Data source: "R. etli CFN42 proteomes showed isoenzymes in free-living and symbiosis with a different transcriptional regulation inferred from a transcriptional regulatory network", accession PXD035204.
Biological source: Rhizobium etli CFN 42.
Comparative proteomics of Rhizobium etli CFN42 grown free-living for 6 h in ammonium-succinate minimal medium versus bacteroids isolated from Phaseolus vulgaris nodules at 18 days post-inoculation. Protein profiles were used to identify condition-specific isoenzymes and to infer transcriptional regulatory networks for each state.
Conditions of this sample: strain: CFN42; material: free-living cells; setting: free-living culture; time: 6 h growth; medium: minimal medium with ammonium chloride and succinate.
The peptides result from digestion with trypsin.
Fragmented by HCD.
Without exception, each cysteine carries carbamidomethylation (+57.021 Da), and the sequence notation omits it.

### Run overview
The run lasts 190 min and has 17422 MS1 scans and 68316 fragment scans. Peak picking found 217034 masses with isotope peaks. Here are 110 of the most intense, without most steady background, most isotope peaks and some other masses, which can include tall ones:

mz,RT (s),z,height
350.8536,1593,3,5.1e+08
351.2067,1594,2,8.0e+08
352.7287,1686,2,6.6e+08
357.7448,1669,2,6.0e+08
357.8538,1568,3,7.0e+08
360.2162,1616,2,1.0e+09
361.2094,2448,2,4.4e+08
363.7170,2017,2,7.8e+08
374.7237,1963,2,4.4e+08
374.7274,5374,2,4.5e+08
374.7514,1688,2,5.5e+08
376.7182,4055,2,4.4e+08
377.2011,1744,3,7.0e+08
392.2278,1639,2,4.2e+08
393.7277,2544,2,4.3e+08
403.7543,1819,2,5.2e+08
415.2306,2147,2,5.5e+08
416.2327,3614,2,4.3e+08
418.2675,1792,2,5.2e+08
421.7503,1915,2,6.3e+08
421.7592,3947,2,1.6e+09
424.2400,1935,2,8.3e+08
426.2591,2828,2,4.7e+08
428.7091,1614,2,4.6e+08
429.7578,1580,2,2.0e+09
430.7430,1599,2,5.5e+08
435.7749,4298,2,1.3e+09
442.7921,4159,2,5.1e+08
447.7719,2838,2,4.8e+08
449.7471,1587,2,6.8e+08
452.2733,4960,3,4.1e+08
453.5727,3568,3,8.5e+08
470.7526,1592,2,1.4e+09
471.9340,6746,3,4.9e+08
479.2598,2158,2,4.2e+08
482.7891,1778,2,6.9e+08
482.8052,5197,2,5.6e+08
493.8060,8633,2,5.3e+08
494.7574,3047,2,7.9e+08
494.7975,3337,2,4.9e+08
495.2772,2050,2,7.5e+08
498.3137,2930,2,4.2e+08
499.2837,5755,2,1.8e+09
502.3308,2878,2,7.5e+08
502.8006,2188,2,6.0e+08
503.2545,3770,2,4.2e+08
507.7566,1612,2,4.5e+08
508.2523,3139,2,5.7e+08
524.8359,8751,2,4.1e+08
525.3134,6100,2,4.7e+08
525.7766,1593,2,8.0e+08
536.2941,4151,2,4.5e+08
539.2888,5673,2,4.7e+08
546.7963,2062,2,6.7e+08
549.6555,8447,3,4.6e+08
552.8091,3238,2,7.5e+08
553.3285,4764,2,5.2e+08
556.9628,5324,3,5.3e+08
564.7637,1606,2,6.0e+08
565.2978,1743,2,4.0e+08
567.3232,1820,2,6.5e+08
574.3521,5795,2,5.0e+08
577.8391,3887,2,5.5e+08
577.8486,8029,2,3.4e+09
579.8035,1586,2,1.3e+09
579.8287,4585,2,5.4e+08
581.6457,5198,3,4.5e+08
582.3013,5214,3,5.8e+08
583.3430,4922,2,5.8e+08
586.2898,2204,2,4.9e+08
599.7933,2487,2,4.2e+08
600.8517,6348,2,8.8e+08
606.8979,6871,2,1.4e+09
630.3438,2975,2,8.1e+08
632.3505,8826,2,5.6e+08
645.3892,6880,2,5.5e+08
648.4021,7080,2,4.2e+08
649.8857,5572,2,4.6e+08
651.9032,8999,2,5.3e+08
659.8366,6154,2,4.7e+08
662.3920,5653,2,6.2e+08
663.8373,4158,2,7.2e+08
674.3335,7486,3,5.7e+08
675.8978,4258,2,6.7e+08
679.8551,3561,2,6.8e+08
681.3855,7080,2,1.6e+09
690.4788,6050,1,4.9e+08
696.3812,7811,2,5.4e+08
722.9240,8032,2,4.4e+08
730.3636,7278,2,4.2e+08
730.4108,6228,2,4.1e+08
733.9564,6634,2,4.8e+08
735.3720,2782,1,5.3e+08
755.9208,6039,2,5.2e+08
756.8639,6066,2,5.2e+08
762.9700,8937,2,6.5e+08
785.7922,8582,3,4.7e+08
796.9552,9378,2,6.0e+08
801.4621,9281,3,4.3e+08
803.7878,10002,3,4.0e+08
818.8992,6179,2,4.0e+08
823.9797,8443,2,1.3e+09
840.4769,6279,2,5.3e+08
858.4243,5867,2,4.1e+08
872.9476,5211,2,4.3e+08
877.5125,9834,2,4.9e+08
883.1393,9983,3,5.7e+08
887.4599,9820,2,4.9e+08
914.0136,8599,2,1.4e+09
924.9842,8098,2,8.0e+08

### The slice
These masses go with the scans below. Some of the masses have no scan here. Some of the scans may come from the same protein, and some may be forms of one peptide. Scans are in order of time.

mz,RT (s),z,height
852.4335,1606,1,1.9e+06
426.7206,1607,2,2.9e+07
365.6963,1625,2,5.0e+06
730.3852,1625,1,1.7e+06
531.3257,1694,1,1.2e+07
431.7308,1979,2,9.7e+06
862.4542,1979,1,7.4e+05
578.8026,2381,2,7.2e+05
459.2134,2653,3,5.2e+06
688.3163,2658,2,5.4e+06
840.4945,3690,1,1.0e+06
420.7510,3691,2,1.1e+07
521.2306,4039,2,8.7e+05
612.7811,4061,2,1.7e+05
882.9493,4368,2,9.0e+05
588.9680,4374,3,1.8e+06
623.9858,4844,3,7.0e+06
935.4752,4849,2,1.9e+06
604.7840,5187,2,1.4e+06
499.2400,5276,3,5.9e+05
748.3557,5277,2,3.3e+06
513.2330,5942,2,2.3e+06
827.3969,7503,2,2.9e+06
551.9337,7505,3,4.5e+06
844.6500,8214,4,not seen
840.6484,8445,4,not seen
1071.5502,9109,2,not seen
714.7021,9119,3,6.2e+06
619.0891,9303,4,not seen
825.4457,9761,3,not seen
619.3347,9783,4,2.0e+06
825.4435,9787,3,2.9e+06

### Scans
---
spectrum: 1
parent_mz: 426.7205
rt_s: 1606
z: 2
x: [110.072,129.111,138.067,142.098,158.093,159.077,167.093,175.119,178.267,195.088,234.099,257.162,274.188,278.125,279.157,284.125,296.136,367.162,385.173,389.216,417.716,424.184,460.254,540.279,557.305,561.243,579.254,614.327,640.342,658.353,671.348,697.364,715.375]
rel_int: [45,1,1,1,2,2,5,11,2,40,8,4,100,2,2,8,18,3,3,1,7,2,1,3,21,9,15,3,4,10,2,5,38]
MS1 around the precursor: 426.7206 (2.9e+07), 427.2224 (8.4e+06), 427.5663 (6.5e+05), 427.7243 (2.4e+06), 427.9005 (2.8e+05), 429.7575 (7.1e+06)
Best match: HGTPADVR (confidence 0.99)
Source protein: Hypothetical conserved protein (RHE_CH03019, Q2K5V0)
Assignments:
* 110.072 = immonium H
* 158.093 = y1-NH3
* 159.077 = GT internal
* 167.093 = a2
* 175.119 = y1
* 195.088 = b2
* 257.162 = y2-NH3
* 274.188 = y2
* 278.125 = b3-H2O
* 279.157 = y5^2+
* 284.125 = PAD internal
* 296.136 = b3
* 385.173 = TPAD internal
* 389.216 = y3
* 417.716 = p-H2O^2+
* 460.254 = y4
* 540.279 = y5-NH3
* 557.305 = y5
* 561.243 = b6-H2O
* 579.254 = b6
* 640.342 = y6-H2O
* 658.353 = y6
* 697.364 = y7-H2O
* 715.375 = y7

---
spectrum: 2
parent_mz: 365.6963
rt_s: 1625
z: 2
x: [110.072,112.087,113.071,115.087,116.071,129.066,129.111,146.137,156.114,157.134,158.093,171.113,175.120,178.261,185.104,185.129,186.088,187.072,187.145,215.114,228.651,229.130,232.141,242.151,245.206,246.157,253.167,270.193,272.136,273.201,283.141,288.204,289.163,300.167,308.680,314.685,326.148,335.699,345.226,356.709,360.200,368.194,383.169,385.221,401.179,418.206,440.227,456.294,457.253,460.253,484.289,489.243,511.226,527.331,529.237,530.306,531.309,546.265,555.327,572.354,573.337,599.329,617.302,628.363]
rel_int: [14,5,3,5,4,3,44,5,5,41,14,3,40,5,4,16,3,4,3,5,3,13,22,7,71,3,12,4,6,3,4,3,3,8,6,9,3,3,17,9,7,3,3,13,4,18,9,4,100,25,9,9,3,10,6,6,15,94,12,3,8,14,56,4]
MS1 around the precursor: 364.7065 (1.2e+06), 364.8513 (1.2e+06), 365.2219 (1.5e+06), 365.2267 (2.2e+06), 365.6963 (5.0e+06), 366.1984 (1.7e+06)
Best match: LAGAGEGR (confidence 0.99)
Source protein: Hypothetical conserved protein (RHE_CH03019, Q2K5V0)
Assignments:
* 112.087 = immonium R-NH3
* 157.134 = a2
* 158.093 = y1-NH3
* 175.120 = y1
* 185.129 = b2
* 186.088 = GAG internal
* 215.114 = y2-NH3
* 232.141 = y2
* 242.151 = b3
* 401.179 = y4-NH3
* 418.206 = y4
* 489.243 = y5
* 529.237 = y6-NH3
* 546.265 = y6
* 617.302 = y7

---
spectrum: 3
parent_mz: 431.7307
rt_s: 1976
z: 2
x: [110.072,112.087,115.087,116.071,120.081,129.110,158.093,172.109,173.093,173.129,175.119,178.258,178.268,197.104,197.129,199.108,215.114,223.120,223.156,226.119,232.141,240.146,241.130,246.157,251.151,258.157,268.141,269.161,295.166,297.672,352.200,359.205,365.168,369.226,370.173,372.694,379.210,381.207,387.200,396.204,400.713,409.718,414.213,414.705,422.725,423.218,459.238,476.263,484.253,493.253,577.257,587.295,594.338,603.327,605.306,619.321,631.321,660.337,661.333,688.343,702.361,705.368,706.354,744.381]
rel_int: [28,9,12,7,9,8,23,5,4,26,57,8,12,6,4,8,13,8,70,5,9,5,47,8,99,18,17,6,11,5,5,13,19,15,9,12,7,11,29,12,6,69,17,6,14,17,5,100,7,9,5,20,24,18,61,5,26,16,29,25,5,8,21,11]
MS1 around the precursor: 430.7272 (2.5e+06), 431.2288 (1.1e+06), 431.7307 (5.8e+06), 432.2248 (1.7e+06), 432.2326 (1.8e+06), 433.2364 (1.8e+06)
Best match: TREPFGR (confidence 0.99)
Source protein: Hypothetical conserved protein (RHE_CH03019, Q2K5V0)
Assignments:
* 112.087 = immonium R-NH3
* 120.081 = immonium F
* 158.093 = y1-NH3
* 175.119 = y1
* 215.114 = y2-NH3
* 232.141 = y2
* 240.146 = b2-H2O
* 241.130 = b2-NH3
* 258.157 = b2
* 359.205 = a3
* 370.173 = b3-NH3
* 372.694 = y6-NH3^2+
* 379.210 = y3
* 381.207 = y6^2+
* 387.200 = b3
* 422.725 = p-H2O^2+
* 423.218 = p-NH3^2+
* 459.238 = y4-NH3
* 476.263 = y4
* 484.253 = b4
* 587.295 = y5-H2O
* 603.327 = a5
* 605.306 = y5
* 631.321 = b5
* 688.343 = b6
* 744.381 = y6-NH3

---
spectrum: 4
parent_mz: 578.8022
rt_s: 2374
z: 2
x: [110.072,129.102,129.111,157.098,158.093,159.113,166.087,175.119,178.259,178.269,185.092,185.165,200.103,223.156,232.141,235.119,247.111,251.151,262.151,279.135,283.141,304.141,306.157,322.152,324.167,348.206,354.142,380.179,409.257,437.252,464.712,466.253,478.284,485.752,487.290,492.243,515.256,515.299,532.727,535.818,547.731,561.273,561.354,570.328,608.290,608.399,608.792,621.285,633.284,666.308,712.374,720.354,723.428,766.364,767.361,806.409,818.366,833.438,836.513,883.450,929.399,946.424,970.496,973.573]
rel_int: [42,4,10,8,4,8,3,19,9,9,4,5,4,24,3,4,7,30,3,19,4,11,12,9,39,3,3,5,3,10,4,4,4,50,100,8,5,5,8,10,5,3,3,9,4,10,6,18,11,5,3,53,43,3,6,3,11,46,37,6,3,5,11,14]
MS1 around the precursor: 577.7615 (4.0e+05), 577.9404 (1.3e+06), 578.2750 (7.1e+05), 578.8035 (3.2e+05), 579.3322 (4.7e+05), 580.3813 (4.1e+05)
Best match: SVHLVETSER (confidence 0.99)
Source protein: Hypothetical conserved protein (RHE_CH03019, Q2K5V0)
Assignments:
* 110.072 = immonium H
* 158.093 = y1-NH3
* 159.113 = a2
* 175.119 = y1
* 306.157 = b3-H2O
* 324.167 = b3
* 409.257 = a4
* 437.252 = b4
* 485.752 = y8^2+
* 492.243 = y4
* 621.285 = y5
* 720.354 = y6
* 833.438 = y7
* 970.496 = y8

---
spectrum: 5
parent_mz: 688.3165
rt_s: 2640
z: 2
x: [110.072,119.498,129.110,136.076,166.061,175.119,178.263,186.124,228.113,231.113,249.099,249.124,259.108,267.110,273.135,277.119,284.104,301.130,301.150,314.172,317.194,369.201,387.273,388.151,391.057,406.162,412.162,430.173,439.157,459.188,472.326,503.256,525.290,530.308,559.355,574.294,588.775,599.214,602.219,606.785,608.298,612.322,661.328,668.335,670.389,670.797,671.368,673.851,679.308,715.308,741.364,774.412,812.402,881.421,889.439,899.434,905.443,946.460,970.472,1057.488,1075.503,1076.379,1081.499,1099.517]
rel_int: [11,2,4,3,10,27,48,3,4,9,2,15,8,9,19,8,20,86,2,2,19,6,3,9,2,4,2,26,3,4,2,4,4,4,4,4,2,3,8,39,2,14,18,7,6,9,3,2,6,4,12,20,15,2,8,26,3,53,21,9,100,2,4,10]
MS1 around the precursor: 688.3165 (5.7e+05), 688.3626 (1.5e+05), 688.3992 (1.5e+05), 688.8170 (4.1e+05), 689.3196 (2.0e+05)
Best match: YHEGDISAADAAR (confidence 0.99)
Source protein: RNAse D protein (rnd1, Q2KE15)
Assignments:
* 110.072 = immonium H
* 136.076 = immonium Y
* 175.119 = y1
* 249.099 = HE-H2O internal
* 267.110 = HE internal
* 273.135 = a2
* 301.130 = b2
* 317.194 = y3
* 412.162 = b3-H2O
* 430.173 = b3
* 439.157 = HEGD internal
* 503.256 = y5
* 574.294 = y6
* 602.219 = b5
* 606.785 = y12^2+
* 661.328 = y7
* 679.308 = p-H2O^2+
* 715.308 = b6
* 774.412 = y8
* 889.439 = y9
* 946.460 = y10
* 1057.488 = y11-H2O
* 1075.503 = y11

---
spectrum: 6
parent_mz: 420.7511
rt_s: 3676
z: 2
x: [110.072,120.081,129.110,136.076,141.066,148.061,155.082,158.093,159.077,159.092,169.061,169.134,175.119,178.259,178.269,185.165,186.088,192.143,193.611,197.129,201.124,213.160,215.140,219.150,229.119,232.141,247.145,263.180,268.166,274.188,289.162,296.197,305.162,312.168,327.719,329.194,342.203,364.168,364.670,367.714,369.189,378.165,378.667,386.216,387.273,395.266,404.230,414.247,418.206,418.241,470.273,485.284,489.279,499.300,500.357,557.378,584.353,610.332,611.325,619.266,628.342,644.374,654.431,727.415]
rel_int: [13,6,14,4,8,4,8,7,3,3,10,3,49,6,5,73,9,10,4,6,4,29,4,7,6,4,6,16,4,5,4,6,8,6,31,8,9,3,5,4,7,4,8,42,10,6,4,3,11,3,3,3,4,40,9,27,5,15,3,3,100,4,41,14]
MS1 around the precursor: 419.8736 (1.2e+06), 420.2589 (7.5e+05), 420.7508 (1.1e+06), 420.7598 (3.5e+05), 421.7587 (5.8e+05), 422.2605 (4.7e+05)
Best match: LVEIGPGR (confidence 0.99)
Source protein: Hypothetical conserved protein (RHE_CH03019, Q2K5V0)
Assignments:
* 155.082 = GP internal
* 158.093 = y1-NH3
* 175.119 = y1
* 185.165 = a2
* 193.611 = y4^2+
* 201.124 = VE-CO internal
* 213.160 = b2
* 229.119 = VE internal
* 232.141 = y2
* 268.166 = IGP internal
* 312.168 = y3-NH3
* 329.194 = y3
* 342.203 = b3
* 369.189 = y4-NH3
* 386.216 = y4
* 499.300 = y5
* 610.332 = y6-H2O
* 628.342 = y6
* 727.415 = y7

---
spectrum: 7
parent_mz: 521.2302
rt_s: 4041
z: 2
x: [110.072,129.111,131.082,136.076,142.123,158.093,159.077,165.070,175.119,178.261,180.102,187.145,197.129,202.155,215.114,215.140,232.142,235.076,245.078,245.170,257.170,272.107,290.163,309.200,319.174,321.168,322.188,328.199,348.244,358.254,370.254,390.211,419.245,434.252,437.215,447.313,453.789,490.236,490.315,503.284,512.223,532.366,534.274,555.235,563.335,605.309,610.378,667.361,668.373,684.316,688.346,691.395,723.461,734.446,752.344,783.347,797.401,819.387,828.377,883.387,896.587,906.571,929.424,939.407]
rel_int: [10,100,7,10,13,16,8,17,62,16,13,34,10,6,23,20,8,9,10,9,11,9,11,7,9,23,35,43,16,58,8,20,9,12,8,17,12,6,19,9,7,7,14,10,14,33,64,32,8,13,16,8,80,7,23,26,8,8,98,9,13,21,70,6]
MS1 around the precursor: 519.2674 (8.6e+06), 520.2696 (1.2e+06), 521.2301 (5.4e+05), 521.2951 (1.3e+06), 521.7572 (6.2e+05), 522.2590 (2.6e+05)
Best match: GTMM[Oxidation]ADMLR (confidence 0.90)
Source protein: Hypothetical conserved protein (RHE_CH03019, Q2K5V0)
Assignments:
* 131.082 = a2
* 158.093 = y1-NH3
* 159.077 = b2
* 175.119 = y1
* 272.107 = b3-H2O
* 419.245 = y3
* 512.223 = p-H2O^2+
* 534.274 = y4
* 605.309 = y5
* 688.346 = y6-CH4SO
* 752.344 = y6
* 819.387 = y7-CH4SO
* 883.387 = y7

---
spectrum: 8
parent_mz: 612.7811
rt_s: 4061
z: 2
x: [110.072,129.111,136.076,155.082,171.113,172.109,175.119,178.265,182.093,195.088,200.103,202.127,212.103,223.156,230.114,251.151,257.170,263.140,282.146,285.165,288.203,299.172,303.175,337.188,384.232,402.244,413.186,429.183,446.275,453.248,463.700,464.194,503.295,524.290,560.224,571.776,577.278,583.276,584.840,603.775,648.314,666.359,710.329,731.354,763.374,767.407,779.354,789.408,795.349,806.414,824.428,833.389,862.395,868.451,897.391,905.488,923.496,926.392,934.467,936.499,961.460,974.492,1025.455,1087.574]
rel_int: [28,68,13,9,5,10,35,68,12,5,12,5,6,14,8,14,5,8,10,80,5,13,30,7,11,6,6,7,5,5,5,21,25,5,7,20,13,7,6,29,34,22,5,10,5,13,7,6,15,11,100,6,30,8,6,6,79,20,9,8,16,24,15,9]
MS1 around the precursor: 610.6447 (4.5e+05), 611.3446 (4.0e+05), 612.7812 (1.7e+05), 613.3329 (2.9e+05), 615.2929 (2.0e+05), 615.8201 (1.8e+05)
Best match: QAVMM[Oxidation]AICER (confidence 0.85); else QAVM[Oxidation]MAICER (confidence 0.15)
Localization is not certain.
Source protein: Hypothetical conserved protein (RHE_CH03019, Q2K5V0)
Assignments, assuming the first:
* 172.109 = a2
* 175.119 = y1
* 182.093 = b2-H2O
* 200.103 = b2
* 282.146 = b3-NH3
* 299.172 = b3
* 413.186 = b4-NH3
* 463.700 = y7^2+
* 464.194 = y3
* 560.224 = b5-NH3
* 577.278 = y4
* 603.775 = p-H2O^2+
* 648.314 = y5
* 731.354 = y6-CH4SO
* 795.349 = y6
* 862.395 = y7-CH4SO
* 926.392 = y7
* 961.460 = y8-CH4SO
* 1025.455 = y8

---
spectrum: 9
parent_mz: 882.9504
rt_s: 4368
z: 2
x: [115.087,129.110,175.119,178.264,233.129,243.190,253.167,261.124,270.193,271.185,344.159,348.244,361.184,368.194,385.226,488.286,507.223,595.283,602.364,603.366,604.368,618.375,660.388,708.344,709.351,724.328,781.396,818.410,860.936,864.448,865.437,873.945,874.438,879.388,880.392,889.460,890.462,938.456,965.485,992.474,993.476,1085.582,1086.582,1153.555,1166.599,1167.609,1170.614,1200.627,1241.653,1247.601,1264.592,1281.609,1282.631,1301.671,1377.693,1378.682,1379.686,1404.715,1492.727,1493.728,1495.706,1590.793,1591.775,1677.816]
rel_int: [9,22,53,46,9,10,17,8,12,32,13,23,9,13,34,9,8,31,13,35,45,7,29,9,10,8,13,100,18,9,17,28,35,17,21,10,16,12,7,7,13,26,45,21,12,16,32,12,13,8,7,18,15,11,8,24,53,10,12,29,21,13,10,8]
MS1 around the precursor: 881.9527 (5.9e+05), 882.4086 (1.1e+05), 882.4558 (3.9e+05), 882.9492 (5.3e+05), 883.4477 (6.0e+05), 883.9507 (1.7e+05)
Best match: LRDVQSQTLEAYGER (confidence 0.99)
Source protein: Hypothetical conserved protein (RHE_CH03019, Q2K5V0)
Assignments:
* 175.119 = y1
* 253.167 = b2-NH3
* 270.193 = b2
* 344.159 = y3-NH3
* 361.184 = y3
* 368.194 = b3-NH3
* 507.223 = y4-NH3
* 595.283 = y5
* 724.328 = y6
* 873.945 = p-H2O^2+
* 874.438 = p-NH3^2+
* 938.456 = y8
* 1153.555 = y10
* 1170.614 = b10
* 1241.653 = b11
* 1264.592 = y11-NH3
* 1281.609 = y11
* 1404.715 = b12
* 1495.706 = y13
* 1590.793 = b14

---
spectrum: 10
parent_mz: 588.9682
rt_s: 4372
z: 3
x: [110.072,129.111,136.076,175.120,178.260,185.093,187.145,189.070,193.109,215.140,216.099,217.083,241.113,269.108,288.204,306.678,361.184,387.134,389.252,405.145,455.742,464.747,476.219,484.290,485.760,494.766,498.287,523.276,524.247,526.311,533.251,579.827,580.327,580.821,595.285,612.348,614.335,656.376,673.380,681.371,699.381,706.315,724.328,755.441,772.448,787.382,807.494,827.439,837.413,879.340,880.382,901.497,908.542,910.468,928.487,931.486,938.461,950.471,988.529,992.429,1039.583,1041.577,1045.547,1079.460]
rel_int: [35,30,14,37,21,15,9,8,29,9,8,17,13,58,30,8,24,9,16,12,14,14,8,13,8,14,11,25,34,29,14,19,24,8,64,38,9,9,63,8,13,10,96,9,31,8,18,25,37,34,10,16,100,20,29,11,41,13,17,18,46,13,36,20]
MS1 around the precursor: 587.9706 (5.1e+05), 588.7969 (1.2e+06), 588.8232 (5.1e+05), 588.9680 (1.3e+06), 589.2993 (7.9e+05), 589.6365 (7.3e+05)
The same neutral mass as scan 9, at another charge and at about the same time. Recurring here: scan 9's y1, y3, y5, y6 and y8.
Best match: LRDVQSQTLEAYGER (confidence 0.99)
Source protein: Hypothetical conserved protein (RHE_CH03019, Q2K5V0)
Assignments:
* 136.076 = immonium Y
* 175.120 = y1
* 306.678 = b5^2+
* 361.184 = y3
* 455.742 = b8-H2O^2+
* 464.747 = b8^2+
* 484.290 = b4
* 524.247 = y4
* 595.285 = y5
* 612.348 = b5
* 681.371 = b6-H2O
* 699.381 = b6
* 706.315 = y6-H2O
* 724.328 = y6
* 787.382 = b14-NH3^2+
* 827.439 = b7
* 837.413 = y7
* 928.487 = b8
* 938.461 = y8
* 1041.577 = b9
Probable co-eluting peptide: MGSEVFHTLR (2+), giving b2 189.070, y2 288.204, y3 389.252, b4 405.145, y4 526.311, y5 673.380, y6 772.448, y7 901.497, y8 988.529, y9 1045.547

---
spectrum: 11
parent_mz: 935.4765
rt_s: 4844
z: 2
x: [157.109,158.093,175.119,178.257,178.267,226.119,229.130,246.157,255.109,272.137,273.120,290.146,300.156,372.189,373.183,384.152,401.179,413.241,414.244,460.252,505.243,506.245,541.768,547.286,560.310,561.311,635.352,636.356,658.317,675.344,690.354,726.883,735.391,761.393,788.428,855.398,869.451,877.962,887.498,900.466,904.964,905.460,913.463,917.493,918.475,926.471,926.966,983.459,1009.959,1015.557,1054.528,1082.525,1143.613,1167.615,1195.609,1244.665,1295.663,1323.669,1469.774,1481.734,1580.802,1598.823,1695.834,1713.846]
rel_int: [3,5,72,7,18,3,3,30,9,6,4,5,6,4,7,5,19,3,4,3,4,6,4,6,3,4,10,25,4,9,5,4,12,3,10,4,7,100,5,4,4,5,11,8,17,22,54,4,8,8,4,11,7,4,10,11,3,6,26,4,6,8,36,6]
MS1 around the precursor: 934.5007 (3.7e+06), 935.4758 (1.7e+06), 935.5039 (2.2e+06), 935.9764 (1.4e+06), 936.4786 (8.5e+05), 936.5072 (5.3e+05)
Best match: DREPQTQQVIQSAVDR (confidence 0.99)
Source protein: Hypothetical conserved protein (RHE_CH03019, Q2K5V0)
Assignments:
* 157.109 = y1-H2O
* 158.093 = y1-NH3
* 175.119 = y1
* 226.119 = PQ internal
* 255.109 = b2-NH3
* 272.137 = b2
* 273.120 = y2-NH3
* 290.146 = y2
* 372.189 = y3-NH3
* 373.183 = a3
* 384.152 = b3-NH3
* 401.179 = b3
* 460.252 = y4
* 541.768 = b9^2+
* 547.286 = y5
* 658.317 = y6-NH3
* 675.344 = y6
* 726.883 = y13-NH3^2+
* 735.391 = y13^2+
* 788.428 = y7
* 855.398 = b7
* 869.451 = y15-NH3^2+
* 877.962 = y15^2+
* 887.498 = y8
* 926.471 = p-H2O^2+
* 926.966 = p-NH3^2+
* 983.459 = b8
* 1015.557 = y9
* 1054.528 = a9
* 1082.525 = b9
* 1143.613 = y10
* 1167.615 = a10
* 1195.609 = b10
* 1244.665 = y11
* 1323.669 = b11
* 1469.774 = y13
* 1481.734 = b13
* 1580.802 = b14
* 1598.823 = y14
* 1695.834 = b15

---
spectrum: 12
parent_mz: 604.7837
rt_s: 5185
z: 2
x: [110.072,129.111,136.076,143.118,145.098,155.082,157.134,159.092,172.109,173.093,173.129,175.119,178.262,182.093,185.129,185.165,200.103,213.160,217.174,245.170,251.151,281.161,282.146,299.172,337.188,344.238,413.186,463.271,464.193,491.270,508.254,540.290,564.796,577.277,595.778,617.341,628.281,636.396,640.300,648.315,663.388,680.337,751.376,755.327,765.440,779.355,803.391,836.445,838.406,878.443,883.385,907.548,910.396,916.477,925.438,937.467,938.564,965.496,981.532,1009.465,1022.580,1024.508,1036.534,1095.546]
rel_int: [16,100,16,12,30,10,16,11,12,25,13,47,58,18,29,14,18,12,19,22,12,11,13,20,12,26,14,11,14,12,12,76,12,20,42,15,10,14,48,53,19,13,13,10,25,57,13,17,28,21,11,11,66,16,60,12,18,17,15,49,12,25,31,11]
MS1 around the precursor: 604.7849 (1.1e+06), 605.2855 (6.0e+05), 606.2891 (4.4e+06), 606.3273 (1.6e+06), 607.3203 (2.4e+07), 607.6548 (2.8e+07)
Against scan 8, this peptide measures about 15.99 Da lighter. Shared peaks include scan 8's b2, b3, y1, y3, y4 and y5. Moved by the same mass: that scan's y6 to 779.355, y7 to 910.396, y8 to 1009.465.
Best match: QAVMMAICER (confidence 0.99)
Source protein: Hypothetical conserved protein (RHE_CH03019, Q2K5V0)
Assignments:
* 172.109 = a2
* 175.119 = y1
* 182.093 = b2-H2O
* 200.103 = b2
* 281.161 = b3-H2O
* 282.146 = b3-NH3
* 299.172 = b3
* 413.186 = b4-NH3
* 464.193 = y3
* 577.277 = y4
* 595.778 = p-H2O^2+
* 648.315 = y5
* 779.355 = y6
* 910.396 = y7
* 1009.465 = y8

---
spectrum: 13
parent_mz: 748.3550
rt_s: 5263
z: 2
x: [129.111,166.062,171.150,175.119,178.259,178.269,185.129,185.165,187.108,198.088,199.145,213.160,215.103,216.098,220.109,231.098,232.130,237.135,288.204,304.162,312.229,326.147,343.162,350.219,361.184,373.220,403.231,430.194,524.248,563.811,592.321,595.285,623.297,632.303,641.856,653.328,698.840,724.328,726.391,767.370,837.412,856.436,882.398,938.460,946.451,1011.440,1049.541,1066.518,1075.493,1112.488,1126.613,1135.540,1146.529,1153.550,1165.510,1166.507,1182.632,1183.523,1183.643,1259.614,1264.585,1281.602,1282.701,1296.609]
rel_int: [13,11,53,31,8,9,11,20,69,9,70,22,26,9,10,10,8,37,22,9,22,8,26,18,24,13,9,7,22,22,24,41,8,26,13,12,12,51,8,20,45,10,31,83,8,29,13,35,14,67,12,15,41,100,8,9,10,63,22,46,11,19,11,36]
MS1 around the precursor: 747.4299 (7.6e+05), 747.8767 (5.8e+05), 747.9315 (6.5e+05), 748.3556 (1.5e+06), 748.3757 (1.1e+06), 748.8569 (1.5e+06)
Against scan 10, the neutral mass is about 269.19 Da lighter. Shared peaks include that scan's y1, y3, y4, y5, y6, y7 and y8. Shifted by that mass: scan 10's b4 to 215.103 (b2 here), b5 to 343.162 (b3 here), b6 to 430.194 (b4 here).
Best match: DVQSQTLEAYGER (confidence 0.99)
Source protein: Hypothetical conserved protein (RHE_CH03019, Q2K5V0)
Assignments:
* 175.119 = y1
* 187.108 = a2
* 198.088 = QS-H2O internal
* 215.103 = b2
* 216.098 = QS internal
* 304.162 = y2
* 343.162 = b3
* 361.184 = y3
* 430.194 = b4
* 524.248 = y4
* 595.285 = y5
* 632.303 = y11-H2O^2+
* 724.328 = y6
* 837.412 = y7
* 938.460 = y8
* 1066.518 = y9
* 1153.550 = y10
* 1264.585 = y11-NH3
* 1281.602 = y11

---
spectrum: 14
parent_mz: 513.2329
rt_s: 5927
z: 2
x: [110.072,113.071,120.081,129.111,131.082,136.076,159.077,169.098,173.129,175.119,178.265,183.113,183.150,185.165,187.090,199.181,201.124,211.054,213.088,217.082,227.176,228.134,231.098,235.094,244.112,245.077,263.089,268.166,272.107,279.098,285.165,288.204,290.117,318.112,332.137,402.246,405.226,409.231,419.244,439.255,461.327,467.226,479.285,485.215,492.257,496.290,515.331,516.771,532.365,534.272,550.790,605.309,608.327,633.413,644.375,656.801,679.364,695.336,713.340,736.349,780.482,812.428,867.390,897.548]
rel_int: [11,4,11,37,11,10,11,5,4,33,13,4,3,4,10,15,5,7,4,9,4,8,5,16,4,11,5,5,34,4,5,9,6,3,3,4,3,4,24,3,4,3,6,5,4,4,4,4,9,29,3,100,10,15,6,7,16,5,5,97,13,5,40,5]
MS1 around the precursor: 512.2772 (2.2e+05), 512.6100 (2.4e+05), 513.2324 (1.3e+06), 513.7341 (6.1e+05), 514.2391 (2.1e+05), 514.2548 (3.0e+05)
Relative to scan 7, the neutral mass is about 15.99 Da lighter. Shared peaks include scan 7's b2, y1, y3, y4 and y5. Moved by the same mass: that scan's y6 to 736.349, y7 to 867.390.
Best match: GTMMADMLR (confidence 0.99)
Source protein: Hypothetical conserved protein (RHE_CH03019, Q2K5V0)
Assignments:
* 131.082 = a2
* 159.077 = b2
* 175.119 = y1
* 235.094 = MM-CO internal
* 263.089 = MM internal
* 272.107 = b3-H2O
* 288.204 = y2
* 290.117 = b3
* 318.112 = MAD internal
* 419.244 = y3
* 534.272 = y4
* 605.309 = y5
* 736.349 = y6
* 867.390 = y7

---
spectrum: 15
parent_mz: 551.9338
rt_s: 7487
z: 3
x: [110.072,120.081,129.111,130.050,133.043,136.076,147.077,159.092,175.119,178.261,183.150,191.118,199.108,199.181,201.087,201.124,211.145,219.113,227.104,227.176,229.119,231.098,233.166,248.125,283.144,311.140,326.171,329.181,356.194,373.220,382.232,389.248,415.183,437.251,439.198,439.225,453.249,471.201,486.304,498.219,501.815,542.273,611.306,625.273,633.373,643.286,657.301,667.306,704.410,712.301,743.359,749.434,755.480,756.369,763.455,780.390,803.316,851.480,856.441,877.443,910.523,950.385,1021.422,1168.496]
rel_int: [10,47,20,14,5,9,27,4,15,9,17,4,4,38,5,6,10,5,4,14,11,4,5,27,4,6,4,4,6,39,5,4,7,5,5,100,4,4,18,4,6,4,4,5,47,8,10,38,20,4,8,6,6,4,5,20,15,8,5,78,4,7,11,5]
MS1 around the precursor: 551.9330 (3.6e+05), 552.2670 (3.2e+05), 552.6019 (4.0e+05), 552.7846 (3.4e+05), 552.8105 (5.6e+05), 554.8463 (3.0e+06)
Best match: FDHATACFAFLPTR (confidence 0.99)
Source protein: RNAse D protein (rnd1, Q2KE15)
Assignments:
* 110.072 = immonium H
* 120.081 = immonium F
* 133.043 = immonium C(cam)
* 175.119 = y1
* 356.194 = y3-NH3
* 373.220 = y3
* 471.201 = b4
* 486.304 = y4
* 625.273 = b6-H2O
* 633.373 = y5
* 643.286 = b6
* 704.410 = y6
* 803.316 = b7
* 851.480 = y7
* 950.385 = b8
* 1021.422 = b9
* 1168.496 = b10

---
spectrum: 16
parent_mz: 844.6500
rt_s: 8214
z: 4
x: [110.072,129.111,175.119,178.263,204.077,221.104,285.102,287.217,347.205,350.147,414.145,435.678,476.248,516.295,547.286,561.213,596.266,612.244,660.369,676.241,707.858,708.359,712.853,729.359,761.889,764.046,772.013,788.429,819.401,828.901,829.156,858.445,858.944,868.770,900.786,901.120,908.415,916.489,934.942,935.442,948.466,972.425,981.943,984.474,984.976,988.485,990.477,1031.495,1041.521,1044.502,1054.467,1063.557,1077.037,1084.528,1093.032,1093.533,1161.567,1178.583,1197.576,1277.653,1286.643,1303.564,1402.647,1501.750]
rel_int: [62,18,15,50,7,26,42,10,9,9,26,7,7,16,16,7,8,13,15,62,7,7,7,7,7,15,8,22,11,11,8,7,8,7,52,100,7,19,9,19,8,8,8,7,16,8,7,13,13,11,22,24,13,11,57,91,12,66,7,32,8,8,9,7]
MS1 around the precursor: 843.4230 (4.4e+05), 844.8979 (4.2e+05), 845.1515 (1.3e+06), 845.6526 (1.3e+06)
Best match: M[Oxidation]HEFDPPLAHPGEADLTSHVDFQQLAETAR (confidence 0.99)
Source protein: Hypothetical conserved protein (RHE_CH03019, Q2K5V0)
Assignments:
* 110.072 = immonium H
* 175.119 = y1
* 221.104 = b2-CH4SO
* 285.102 = b2
* 347.205 = y3
* 350.147 = b3-CH4SO
* 414.145 = b3
* 435.678 = b7^2+
* 476.248 = y4
* 516.295 = PPLAH internal
* 547.286 = y5
* 561.213 = b4
* 596.266 = b10^2+
* 612.244 = b5-CH4SO
* 660.369 = y6
* 676.241 = b5
* 707.858 = y12^2+
* 708.359 = y12^2+ M+1
* 788.429 = y7
* 858.445 = y15^2+
* 858.944 = y15^2+ M+1
* 900.786 = y25^3+
* 901.120 = y25^3+ M+1
* 916.489 = y8
* 990.477 = b9-CH4SO
* 1044.502 = y19^2+
* 1054.467 = b9
* 1063.557 = y9
* 1084.528 = y20-NH3^2+
* 1093.032 = y20^2+
* 1093.533 = y20^2+ M+1
* 1161.567 = y21^2+
* 1178.583 = y10
* 1277.653 = y11
* 1501.750 = y13

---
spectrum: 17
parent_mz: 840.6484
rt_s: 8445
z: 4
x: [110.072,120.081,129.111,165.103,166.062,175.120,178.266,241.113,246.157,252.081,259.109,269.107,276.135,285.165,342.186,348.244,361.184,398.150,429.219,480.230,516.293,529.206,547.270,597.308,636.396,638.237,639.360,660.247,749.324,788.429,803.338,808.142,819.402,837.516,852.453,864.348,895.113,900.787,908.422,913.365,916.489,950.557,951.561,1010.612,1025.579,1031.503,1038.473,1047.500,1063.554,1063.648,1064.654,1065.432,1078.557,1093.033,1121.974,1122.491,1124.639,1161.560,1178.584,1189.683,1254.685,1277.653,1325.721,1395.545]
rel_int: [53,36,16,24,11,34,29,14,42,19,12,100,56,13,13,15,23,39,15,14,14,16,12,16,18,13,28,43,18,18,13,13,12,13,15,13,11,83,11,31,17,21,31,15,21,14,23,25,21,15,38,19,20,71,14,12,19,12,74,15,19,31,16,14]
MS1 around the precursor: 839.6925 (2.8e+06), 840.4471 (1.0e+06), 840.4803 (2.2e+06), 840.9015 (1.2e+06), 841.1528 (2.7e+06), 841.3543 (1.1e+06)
Relative to scan 16, the neutral mass is about 16.01 Da lighter. Shared peaks include that scan's y7, y8, y9, y10, y11, y20^2+, y21^2+ and y25^3+. Moved by the same mass: that scan's b5 to 660.247, b9 to 1038.473.
Best match: MHEFDPPLAHPGEADLTSHVDFQQLAETAR (confidence 0.90)
Source protein: Hypothetical conserved protein (RHE_CH03019, Q2K5V0)
Assignments:
* 110.072 = immonium H
* 120.081 = immonium F
* 165.103 = y3-H2O^2+
* 175.120 = y1
* 241.113 = a2
* 246.157 = y2
* 269.107 = b2
* 276.135 = FQ internal
* 398.150 = b3
* 516.293 = PPLAH internal
* 529.206 = HEFD internal
* 660.247 = b5
* 788.429 = y7
* 900.787 = y25^3+
* 916.489 = y8
* 1038.473 = b9
* 1063.554 = y9
* 1093.033 = y20^2+
* 1161.560 = y21^2+
* 1178.584 = y10
* 1277.653 = y11

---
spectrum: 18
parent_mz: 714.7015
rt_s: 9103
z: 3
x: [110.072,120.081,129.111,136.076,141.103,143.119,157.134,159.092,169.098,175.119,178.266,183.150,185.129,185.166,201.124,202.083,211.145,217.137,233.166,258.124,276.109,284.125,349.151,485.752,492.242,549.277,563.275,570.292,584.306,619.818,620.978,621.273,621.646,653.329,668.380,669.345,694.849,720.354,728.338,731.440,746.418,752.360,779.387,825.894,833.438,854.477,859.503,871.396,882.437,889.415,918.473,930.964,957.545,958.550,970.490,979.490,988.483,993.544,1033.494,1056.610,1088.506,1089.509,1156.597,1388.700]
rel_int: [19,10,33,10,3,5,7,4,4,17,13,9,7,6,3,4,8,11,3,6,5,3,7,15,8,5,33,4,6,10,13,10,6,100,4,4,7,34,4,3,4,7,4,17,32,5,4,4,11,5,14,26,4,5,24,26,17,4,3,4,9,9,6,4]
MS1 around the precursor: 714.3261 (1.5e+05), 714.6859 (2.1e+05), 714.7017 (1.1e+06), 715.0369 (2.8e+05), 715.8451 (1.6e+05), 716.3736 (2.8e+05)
Relative to scan 4, the neutral mass is about 985.49 Da heavier. The peaks in common include that scan's y1, y4, y6, y7, y8 and y8^2+.
Best match: IAPPLFDTMSVHLVETSER (confidence 0.99)
Source protein: Hypothetical conserved protein (RHE_CH03019, Q2K5V0)
Assignments:
* 110.072 = immonium H
* 120.081 = immonium F
* 141.103 = AP-CO internal
* 157.134 = a2
* 169.098 = AP internal
* 175.119 = y1
* 183.150 = PL-CO internal
* 185.129 = b2
* 211.145 = PL internal
* 485.752 = y8^2+
* 492.242 = y4
* 570.292 = y10-NH3^2+
* 620.978 = y16^3+
* 653.329 = y17^3+
* 694.849 = y12^2+
* 720.354 = y6
* 752.360 = y13^2+
* 825.894 = y14^2+
* 833.438 = y7
* 882.437 = y15^2+
* 930.964 = y16^2+
* 970.490 = y8
* 979.490 = y17^2+
* 1156.597 = y10

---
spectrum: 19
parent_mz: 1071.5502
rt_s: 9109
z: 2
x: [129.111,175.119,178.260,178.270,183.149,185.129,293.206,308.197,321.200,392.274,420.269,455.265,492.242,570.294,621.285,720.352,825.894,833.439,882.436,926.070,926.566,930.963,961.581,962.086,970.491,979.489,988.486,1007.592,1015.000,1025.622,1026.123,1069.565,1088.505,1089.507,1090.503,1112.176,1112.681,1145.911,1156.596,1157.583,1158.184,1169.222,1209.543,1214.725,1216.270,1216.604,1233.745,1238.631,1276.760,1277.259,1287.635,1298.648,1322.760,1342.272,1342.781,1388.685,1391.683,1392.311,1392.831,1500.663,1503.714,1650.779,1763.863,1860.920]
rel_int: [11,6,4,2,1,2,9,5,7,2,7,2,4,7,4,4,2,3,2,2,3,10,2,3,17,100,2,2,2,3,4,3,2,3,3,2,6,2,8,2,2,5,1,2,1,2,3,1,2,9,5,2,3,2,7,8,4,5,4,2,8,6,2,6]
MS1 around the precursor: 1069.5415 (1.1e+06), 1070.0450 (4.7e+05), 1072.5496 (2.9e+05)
Same neutral mass as scan 18, at another charge and at about the same time. Recurring here: that scan's y6, y7, y8, y10, y14^2+, y15^2+, y16^2+ and y17^2+.
Best match: IAPPLFDTMSVHLVETSER (confidence 0.99)
Source protein: Hypothetical conserved protein (RHE_CH03019, Q2K5V0)
Assignments:
* 175.119 = y1
* 185.129 = b2
* 308.197 = PPL internal
* 455.265 = PPLF internal
* 492.242 = y4
* 570.294 = y10-NH3^2+
* 621.285 = y5
* 720.352 = y6
* 825.894 = y14^2+
* 833.439 = y7
* 882.436 = y15^2+
* 930.963 = y16^2+
* 970.491 = y8
* 979.489 = y17^2+
* 1015.000 = y18^2+
* 1069.565 = y9
* 1156.596 = y10
* 1287.635 = y11
* 1388.685 = y12
* 1503.714 = y13
* 1650.779 = y14
* 1763.863 = y15
* 1860.920 = y16

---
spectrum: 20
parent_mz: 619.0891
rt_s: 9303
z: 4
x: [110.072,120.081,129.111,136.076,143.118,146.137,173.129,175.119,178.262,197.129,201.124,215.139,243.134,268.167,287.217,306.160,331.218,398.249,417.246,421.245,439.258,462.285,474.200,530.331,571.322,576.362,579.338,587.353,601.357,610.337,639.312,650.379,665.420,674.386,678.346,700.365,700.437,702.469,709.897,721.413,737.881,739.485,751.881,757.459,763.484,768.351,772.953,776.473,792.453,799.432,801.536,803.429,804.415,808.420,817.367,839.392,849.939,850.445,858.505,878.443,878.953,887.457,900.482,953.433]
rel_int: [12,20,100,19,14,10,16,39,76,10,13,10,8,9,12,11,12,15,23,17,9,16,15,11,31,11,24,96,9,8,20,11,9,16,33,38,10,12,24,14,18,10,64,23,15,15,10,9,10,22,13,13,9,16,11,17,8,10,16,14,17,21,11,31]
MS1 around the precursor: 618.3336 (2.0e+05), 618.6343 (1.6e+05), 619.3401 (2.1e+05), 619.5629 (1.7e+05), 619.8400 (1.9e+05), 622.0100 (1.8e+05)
Best match: AAGLHLNGALHQGDFLTGLGILER (confidence 0.90)
Source protein: Hypothetical conserved protein (RHE_CH03019, Q2K5V0)
Assignments:
* 110.072 = immonium H
* 120.081 = immonium F
* 175.119 = y1
* 417.246 = y3
* 421.245 = y8-NH3^2+
* 530.331 = y4
* 587.353 = y5
* 678.346 = b14^2+
* 700.437 = y6
* 751.881 = b15^2+
* 757.459 = y7
* 808.420 = b16^2+
* 849.939 = b17-H2O^2+
* 850.445 = b17-H2O^2+ M+1
* 858.505 = y8
* 887.457 = b18^2+

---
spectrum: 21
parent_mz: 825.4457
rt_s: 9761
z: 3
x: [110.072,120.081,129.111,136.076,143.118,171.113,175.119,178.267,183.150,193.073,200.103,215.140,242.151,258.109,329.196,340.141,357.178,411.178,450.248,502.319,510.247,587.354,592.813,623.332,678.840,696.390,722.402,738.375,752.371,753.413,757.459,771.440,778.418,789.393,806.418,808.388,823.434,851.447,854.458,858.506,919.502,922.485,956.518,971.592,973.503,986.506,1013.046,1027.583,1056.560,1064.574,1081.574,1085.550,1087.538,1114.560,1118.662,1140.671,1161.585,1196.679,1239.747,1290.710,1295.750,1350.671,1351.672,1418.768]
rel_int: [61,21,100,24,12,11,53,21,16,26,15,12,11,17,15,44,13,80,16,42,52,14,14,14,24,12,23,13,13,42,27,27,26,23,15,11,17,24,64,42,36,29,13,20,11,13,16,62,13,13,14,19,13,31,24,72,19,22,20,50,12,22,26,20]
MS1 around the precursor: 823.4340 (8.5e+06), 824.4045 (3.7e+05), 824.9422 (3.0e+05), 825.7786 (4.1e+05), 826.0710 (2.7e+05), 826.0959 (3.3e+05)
Against scan 20, the neutral mass is about 0.99 Da heavier. Recurring here: that scan's y1, y5, y7 and y8. Moved by the same mass, divided by the ion's charge: scan 20's b14^2+ to 678.840, b15^2+ to 752.371.
Best match: AAGLHLN[Deamidated]GALHQGDFLTGLGILER (confidence 0.95)
Source protein: Hypothetical conserved protein (RHE_CH03019, Q2K5V0)
Assignments:
* 110.072 = immonium H
* 120.081 = immonium F
* 175.119 = y1
* 200.103 = b3
* 242.151 = AGL internal
* 357.178 = LN[Deamidated]GA internal
* 450.248 = b5
* 587.354 = y5
* 592.813 = b12^2+
* 678.840 = b14^2+
* 752.371 = b15^2+
* 757.459 = y7
* 778.418 = y14^2+
* 789.393 = b9-NH3
* 806.418 = b9
* 858.506 = y8
* 919.502 = b10
* 971.592 = y9
* 1013.046 = y19^2+
* 1056.560 = b11
* 1081.574 = y20^2+
* 1118.662 = y10
* 1290.710 = y12
* 1418.768 = y13

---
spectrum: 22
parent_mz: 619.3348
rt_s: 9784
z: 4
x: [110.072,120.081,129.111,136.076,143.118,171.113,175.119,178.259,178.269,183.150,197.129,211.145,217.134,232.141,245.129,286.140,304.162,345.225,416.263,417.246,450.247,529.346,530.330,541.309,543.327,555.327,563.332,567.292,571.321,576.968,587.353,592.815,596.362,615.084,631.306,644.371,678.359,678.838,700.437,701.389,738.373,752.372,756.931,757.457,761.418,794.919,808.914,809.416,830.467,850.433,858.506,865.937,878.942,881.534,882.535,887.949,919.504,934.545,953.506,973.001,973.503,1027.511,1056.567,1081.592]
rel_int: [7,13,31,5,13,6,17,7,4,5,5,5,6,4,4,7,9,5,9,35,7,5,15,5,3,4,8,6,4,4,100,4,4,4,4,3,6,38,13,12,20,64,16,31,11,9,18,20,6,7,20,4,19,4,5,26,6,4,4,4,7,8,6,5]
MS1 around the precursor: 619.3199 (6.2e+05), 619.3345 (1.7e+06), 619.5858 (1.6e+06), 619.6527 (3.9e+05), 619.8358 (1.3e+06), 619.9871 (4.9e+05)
The same neutral mass as scan 21, at another charge and at about the same time. The peaks in common include scan 21's b11, b12^2+, b14^2+, b15^2+, y1, y5, y7 and y8.
Best match: AAGLHLN[Deamidated]GALHQGDFLTGLGILER (confidence 0.98)
Source protein: Hypothetical conserved protein (RHE_CH03019, Q2K5V0)
Assignments:
* 110.072 = immonium H
* 120.081 = immonium F
* 143.118 = GL-CO internal
* 171.113 = GL internal
* 175.119 = y1
* 286.140 = LN[Deamidated]G internal
* 304.162 = y2
* 417.246 = y3
* 450.247 = b5
* 530.330 = y4
* 563.332 = b6
* 587.353 = y5
* 592.815 = b12^2+
* 615.084 = p-NH3^4+
* 678.359 = b7
* 678.838 = b14^2+
* 700.437 = y6
* 752.372 = b15^2+
* 757.457 = y7
* 808.914 = b16^2+
* 809.416 = b16^2+ M+1
* 850.433 = b17-H2O^2+
* 858.506 = y8
* 878.942 = b18-H2O^2+
* 887.949 = b18^2+
* 919.504 = b10
* 973.001 = b20^2+
* 973.503 = b20^2+ M+1
* 1056.567 = b11

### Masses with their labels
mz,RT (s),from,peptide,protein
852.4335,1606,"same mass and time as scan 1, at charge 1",HGTPADVR,Hypothetical conserved protein (Q2K5V0)
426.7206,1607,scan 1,HGTPADVR,Hypothetical conserved protein (Q2K5V0)
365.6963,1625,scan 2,LAGAGEGR,Hypothetical conserved protein (Q2K5V0)
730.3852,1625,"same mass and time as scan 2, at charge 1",LAGAGEGR,Hypothetical conserved protein (Q2K5V0)
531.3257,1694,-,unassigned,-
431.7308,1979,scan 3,TREPFGR,Hypothetical conserved protein (Q2K5V0)
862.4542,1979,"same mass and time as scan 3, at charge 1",TREPFGR,Hypothetical conserved protein (Q2K5V0)
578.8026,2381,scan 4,SVHLVETSER,Hypothetical conserved protein (Q2K5V0)
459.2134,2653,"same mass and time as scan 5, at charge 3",YHEGDISAADAAR,rnd1
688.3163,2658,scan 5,YHEGDISAADAAR,rnd1
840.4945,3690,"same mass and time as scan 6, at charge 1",LVEIGPGR,Hypothetical conserved protein (Q2K5V0)
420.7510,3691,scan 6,LVEIGPGR,Hypothetical conserved protein (Q2K5V0)
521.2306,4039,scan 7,GTMM[Oxidation]ADMLR,Hypothetical conserved protein (Q2K5V0)
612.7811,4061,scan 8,QAVMM[Oxidation]AICER (site uncertain),Hypothetical conserved protein (Q2K5V0)
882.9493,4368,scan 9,LRDVQSQTLEAYGER,Hypothetical conserved protein (Q2K5V0)
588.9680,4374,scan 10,LRDVQSQTLEAYGER,Hypothetical conserved protein (Q2K5V0)
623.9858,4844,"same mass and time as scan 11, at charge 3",DREPQTQQVIQSAVDR,Hypothetical conserved protein (Q2K5V0)
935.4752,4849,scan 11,DREPQTQQVIQSAVDR,Hypothetical conserved protein (Q2K5V0)
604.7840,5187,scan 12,QAVMMAICER,Hypothetical conserved protein (Q2K5V0)
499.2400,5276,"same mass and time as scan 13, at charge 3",DVQSQTLEAYGER,Hypothetical conserved protein (Q2K5V0)
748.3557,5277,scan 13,DVQSQTLEAYGER,Hypothetical conserved protein (Q2K5V0)
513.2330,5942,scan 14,GTMMADMLR,Hypothetical conserved protein (Q2K5V0)
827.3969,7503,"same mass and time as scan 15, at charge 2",FDHATACFAFLPTR,rnd1
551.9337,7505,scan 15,FDHATACFAFLPTR,rnd1
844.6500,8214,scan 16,M[Oxidation]HEFDPPLAHPGEADLTSHVDFQQLAETAR,Hypothetical conserved protein (Q2K5V0)
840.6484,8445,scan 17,MHEFDPPLAHPGEADLTSHVDFQQLAETAR,Hypothetical conserved protein (Q2K5V0)
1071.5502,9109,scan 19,IAPPLFDTMSVHLVETSER,Hypothetical conserved protein (Q2K5V0)
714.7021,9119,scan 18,IAPPLFDTMSVHLVETSER,Hypothetical conserved protein (Q2K5V0)
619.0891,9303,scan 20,AAGLHLNGALHQGDFLTGLGILER,Hypothetical conserved protein (Q2K5V0)
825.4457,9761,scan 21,AAGLHLN[Deamidated]GALHQGDFLTGLGILER,Hypothetical conserved protein (Q2K5V0)
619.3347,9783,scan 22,AAGLHLN[Deamidated]GALHQGDFLTGLGILER,Hypothetical conserved protein (Q2K5V0)
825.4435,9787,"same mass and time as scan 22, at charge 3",AAGLHLN[Deamidated]GALHQGDFLTGLGILER,Hypothetical conserved protein (Q2K5V0)

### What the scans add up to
- Scans 1, 2, 3, 4, 6, 7, 8, 9, 10, 11, 12, 13, 14, 16, 17, 18, 19, 20, 21 and 22: 13 peptides of Hypothetical conserved protein (RHE_CH03019, Q2K5V0). These scans cover residues 39-45, 74-98, 103-136, 221-230, 259-312 and 319-342 of its 366 residues.
- Scans 5 and 15: 2 peptides of RNAse D protein (rnd1, Q2KE15). These scans cover residues 7-19 and 178-191 of its 208 residues.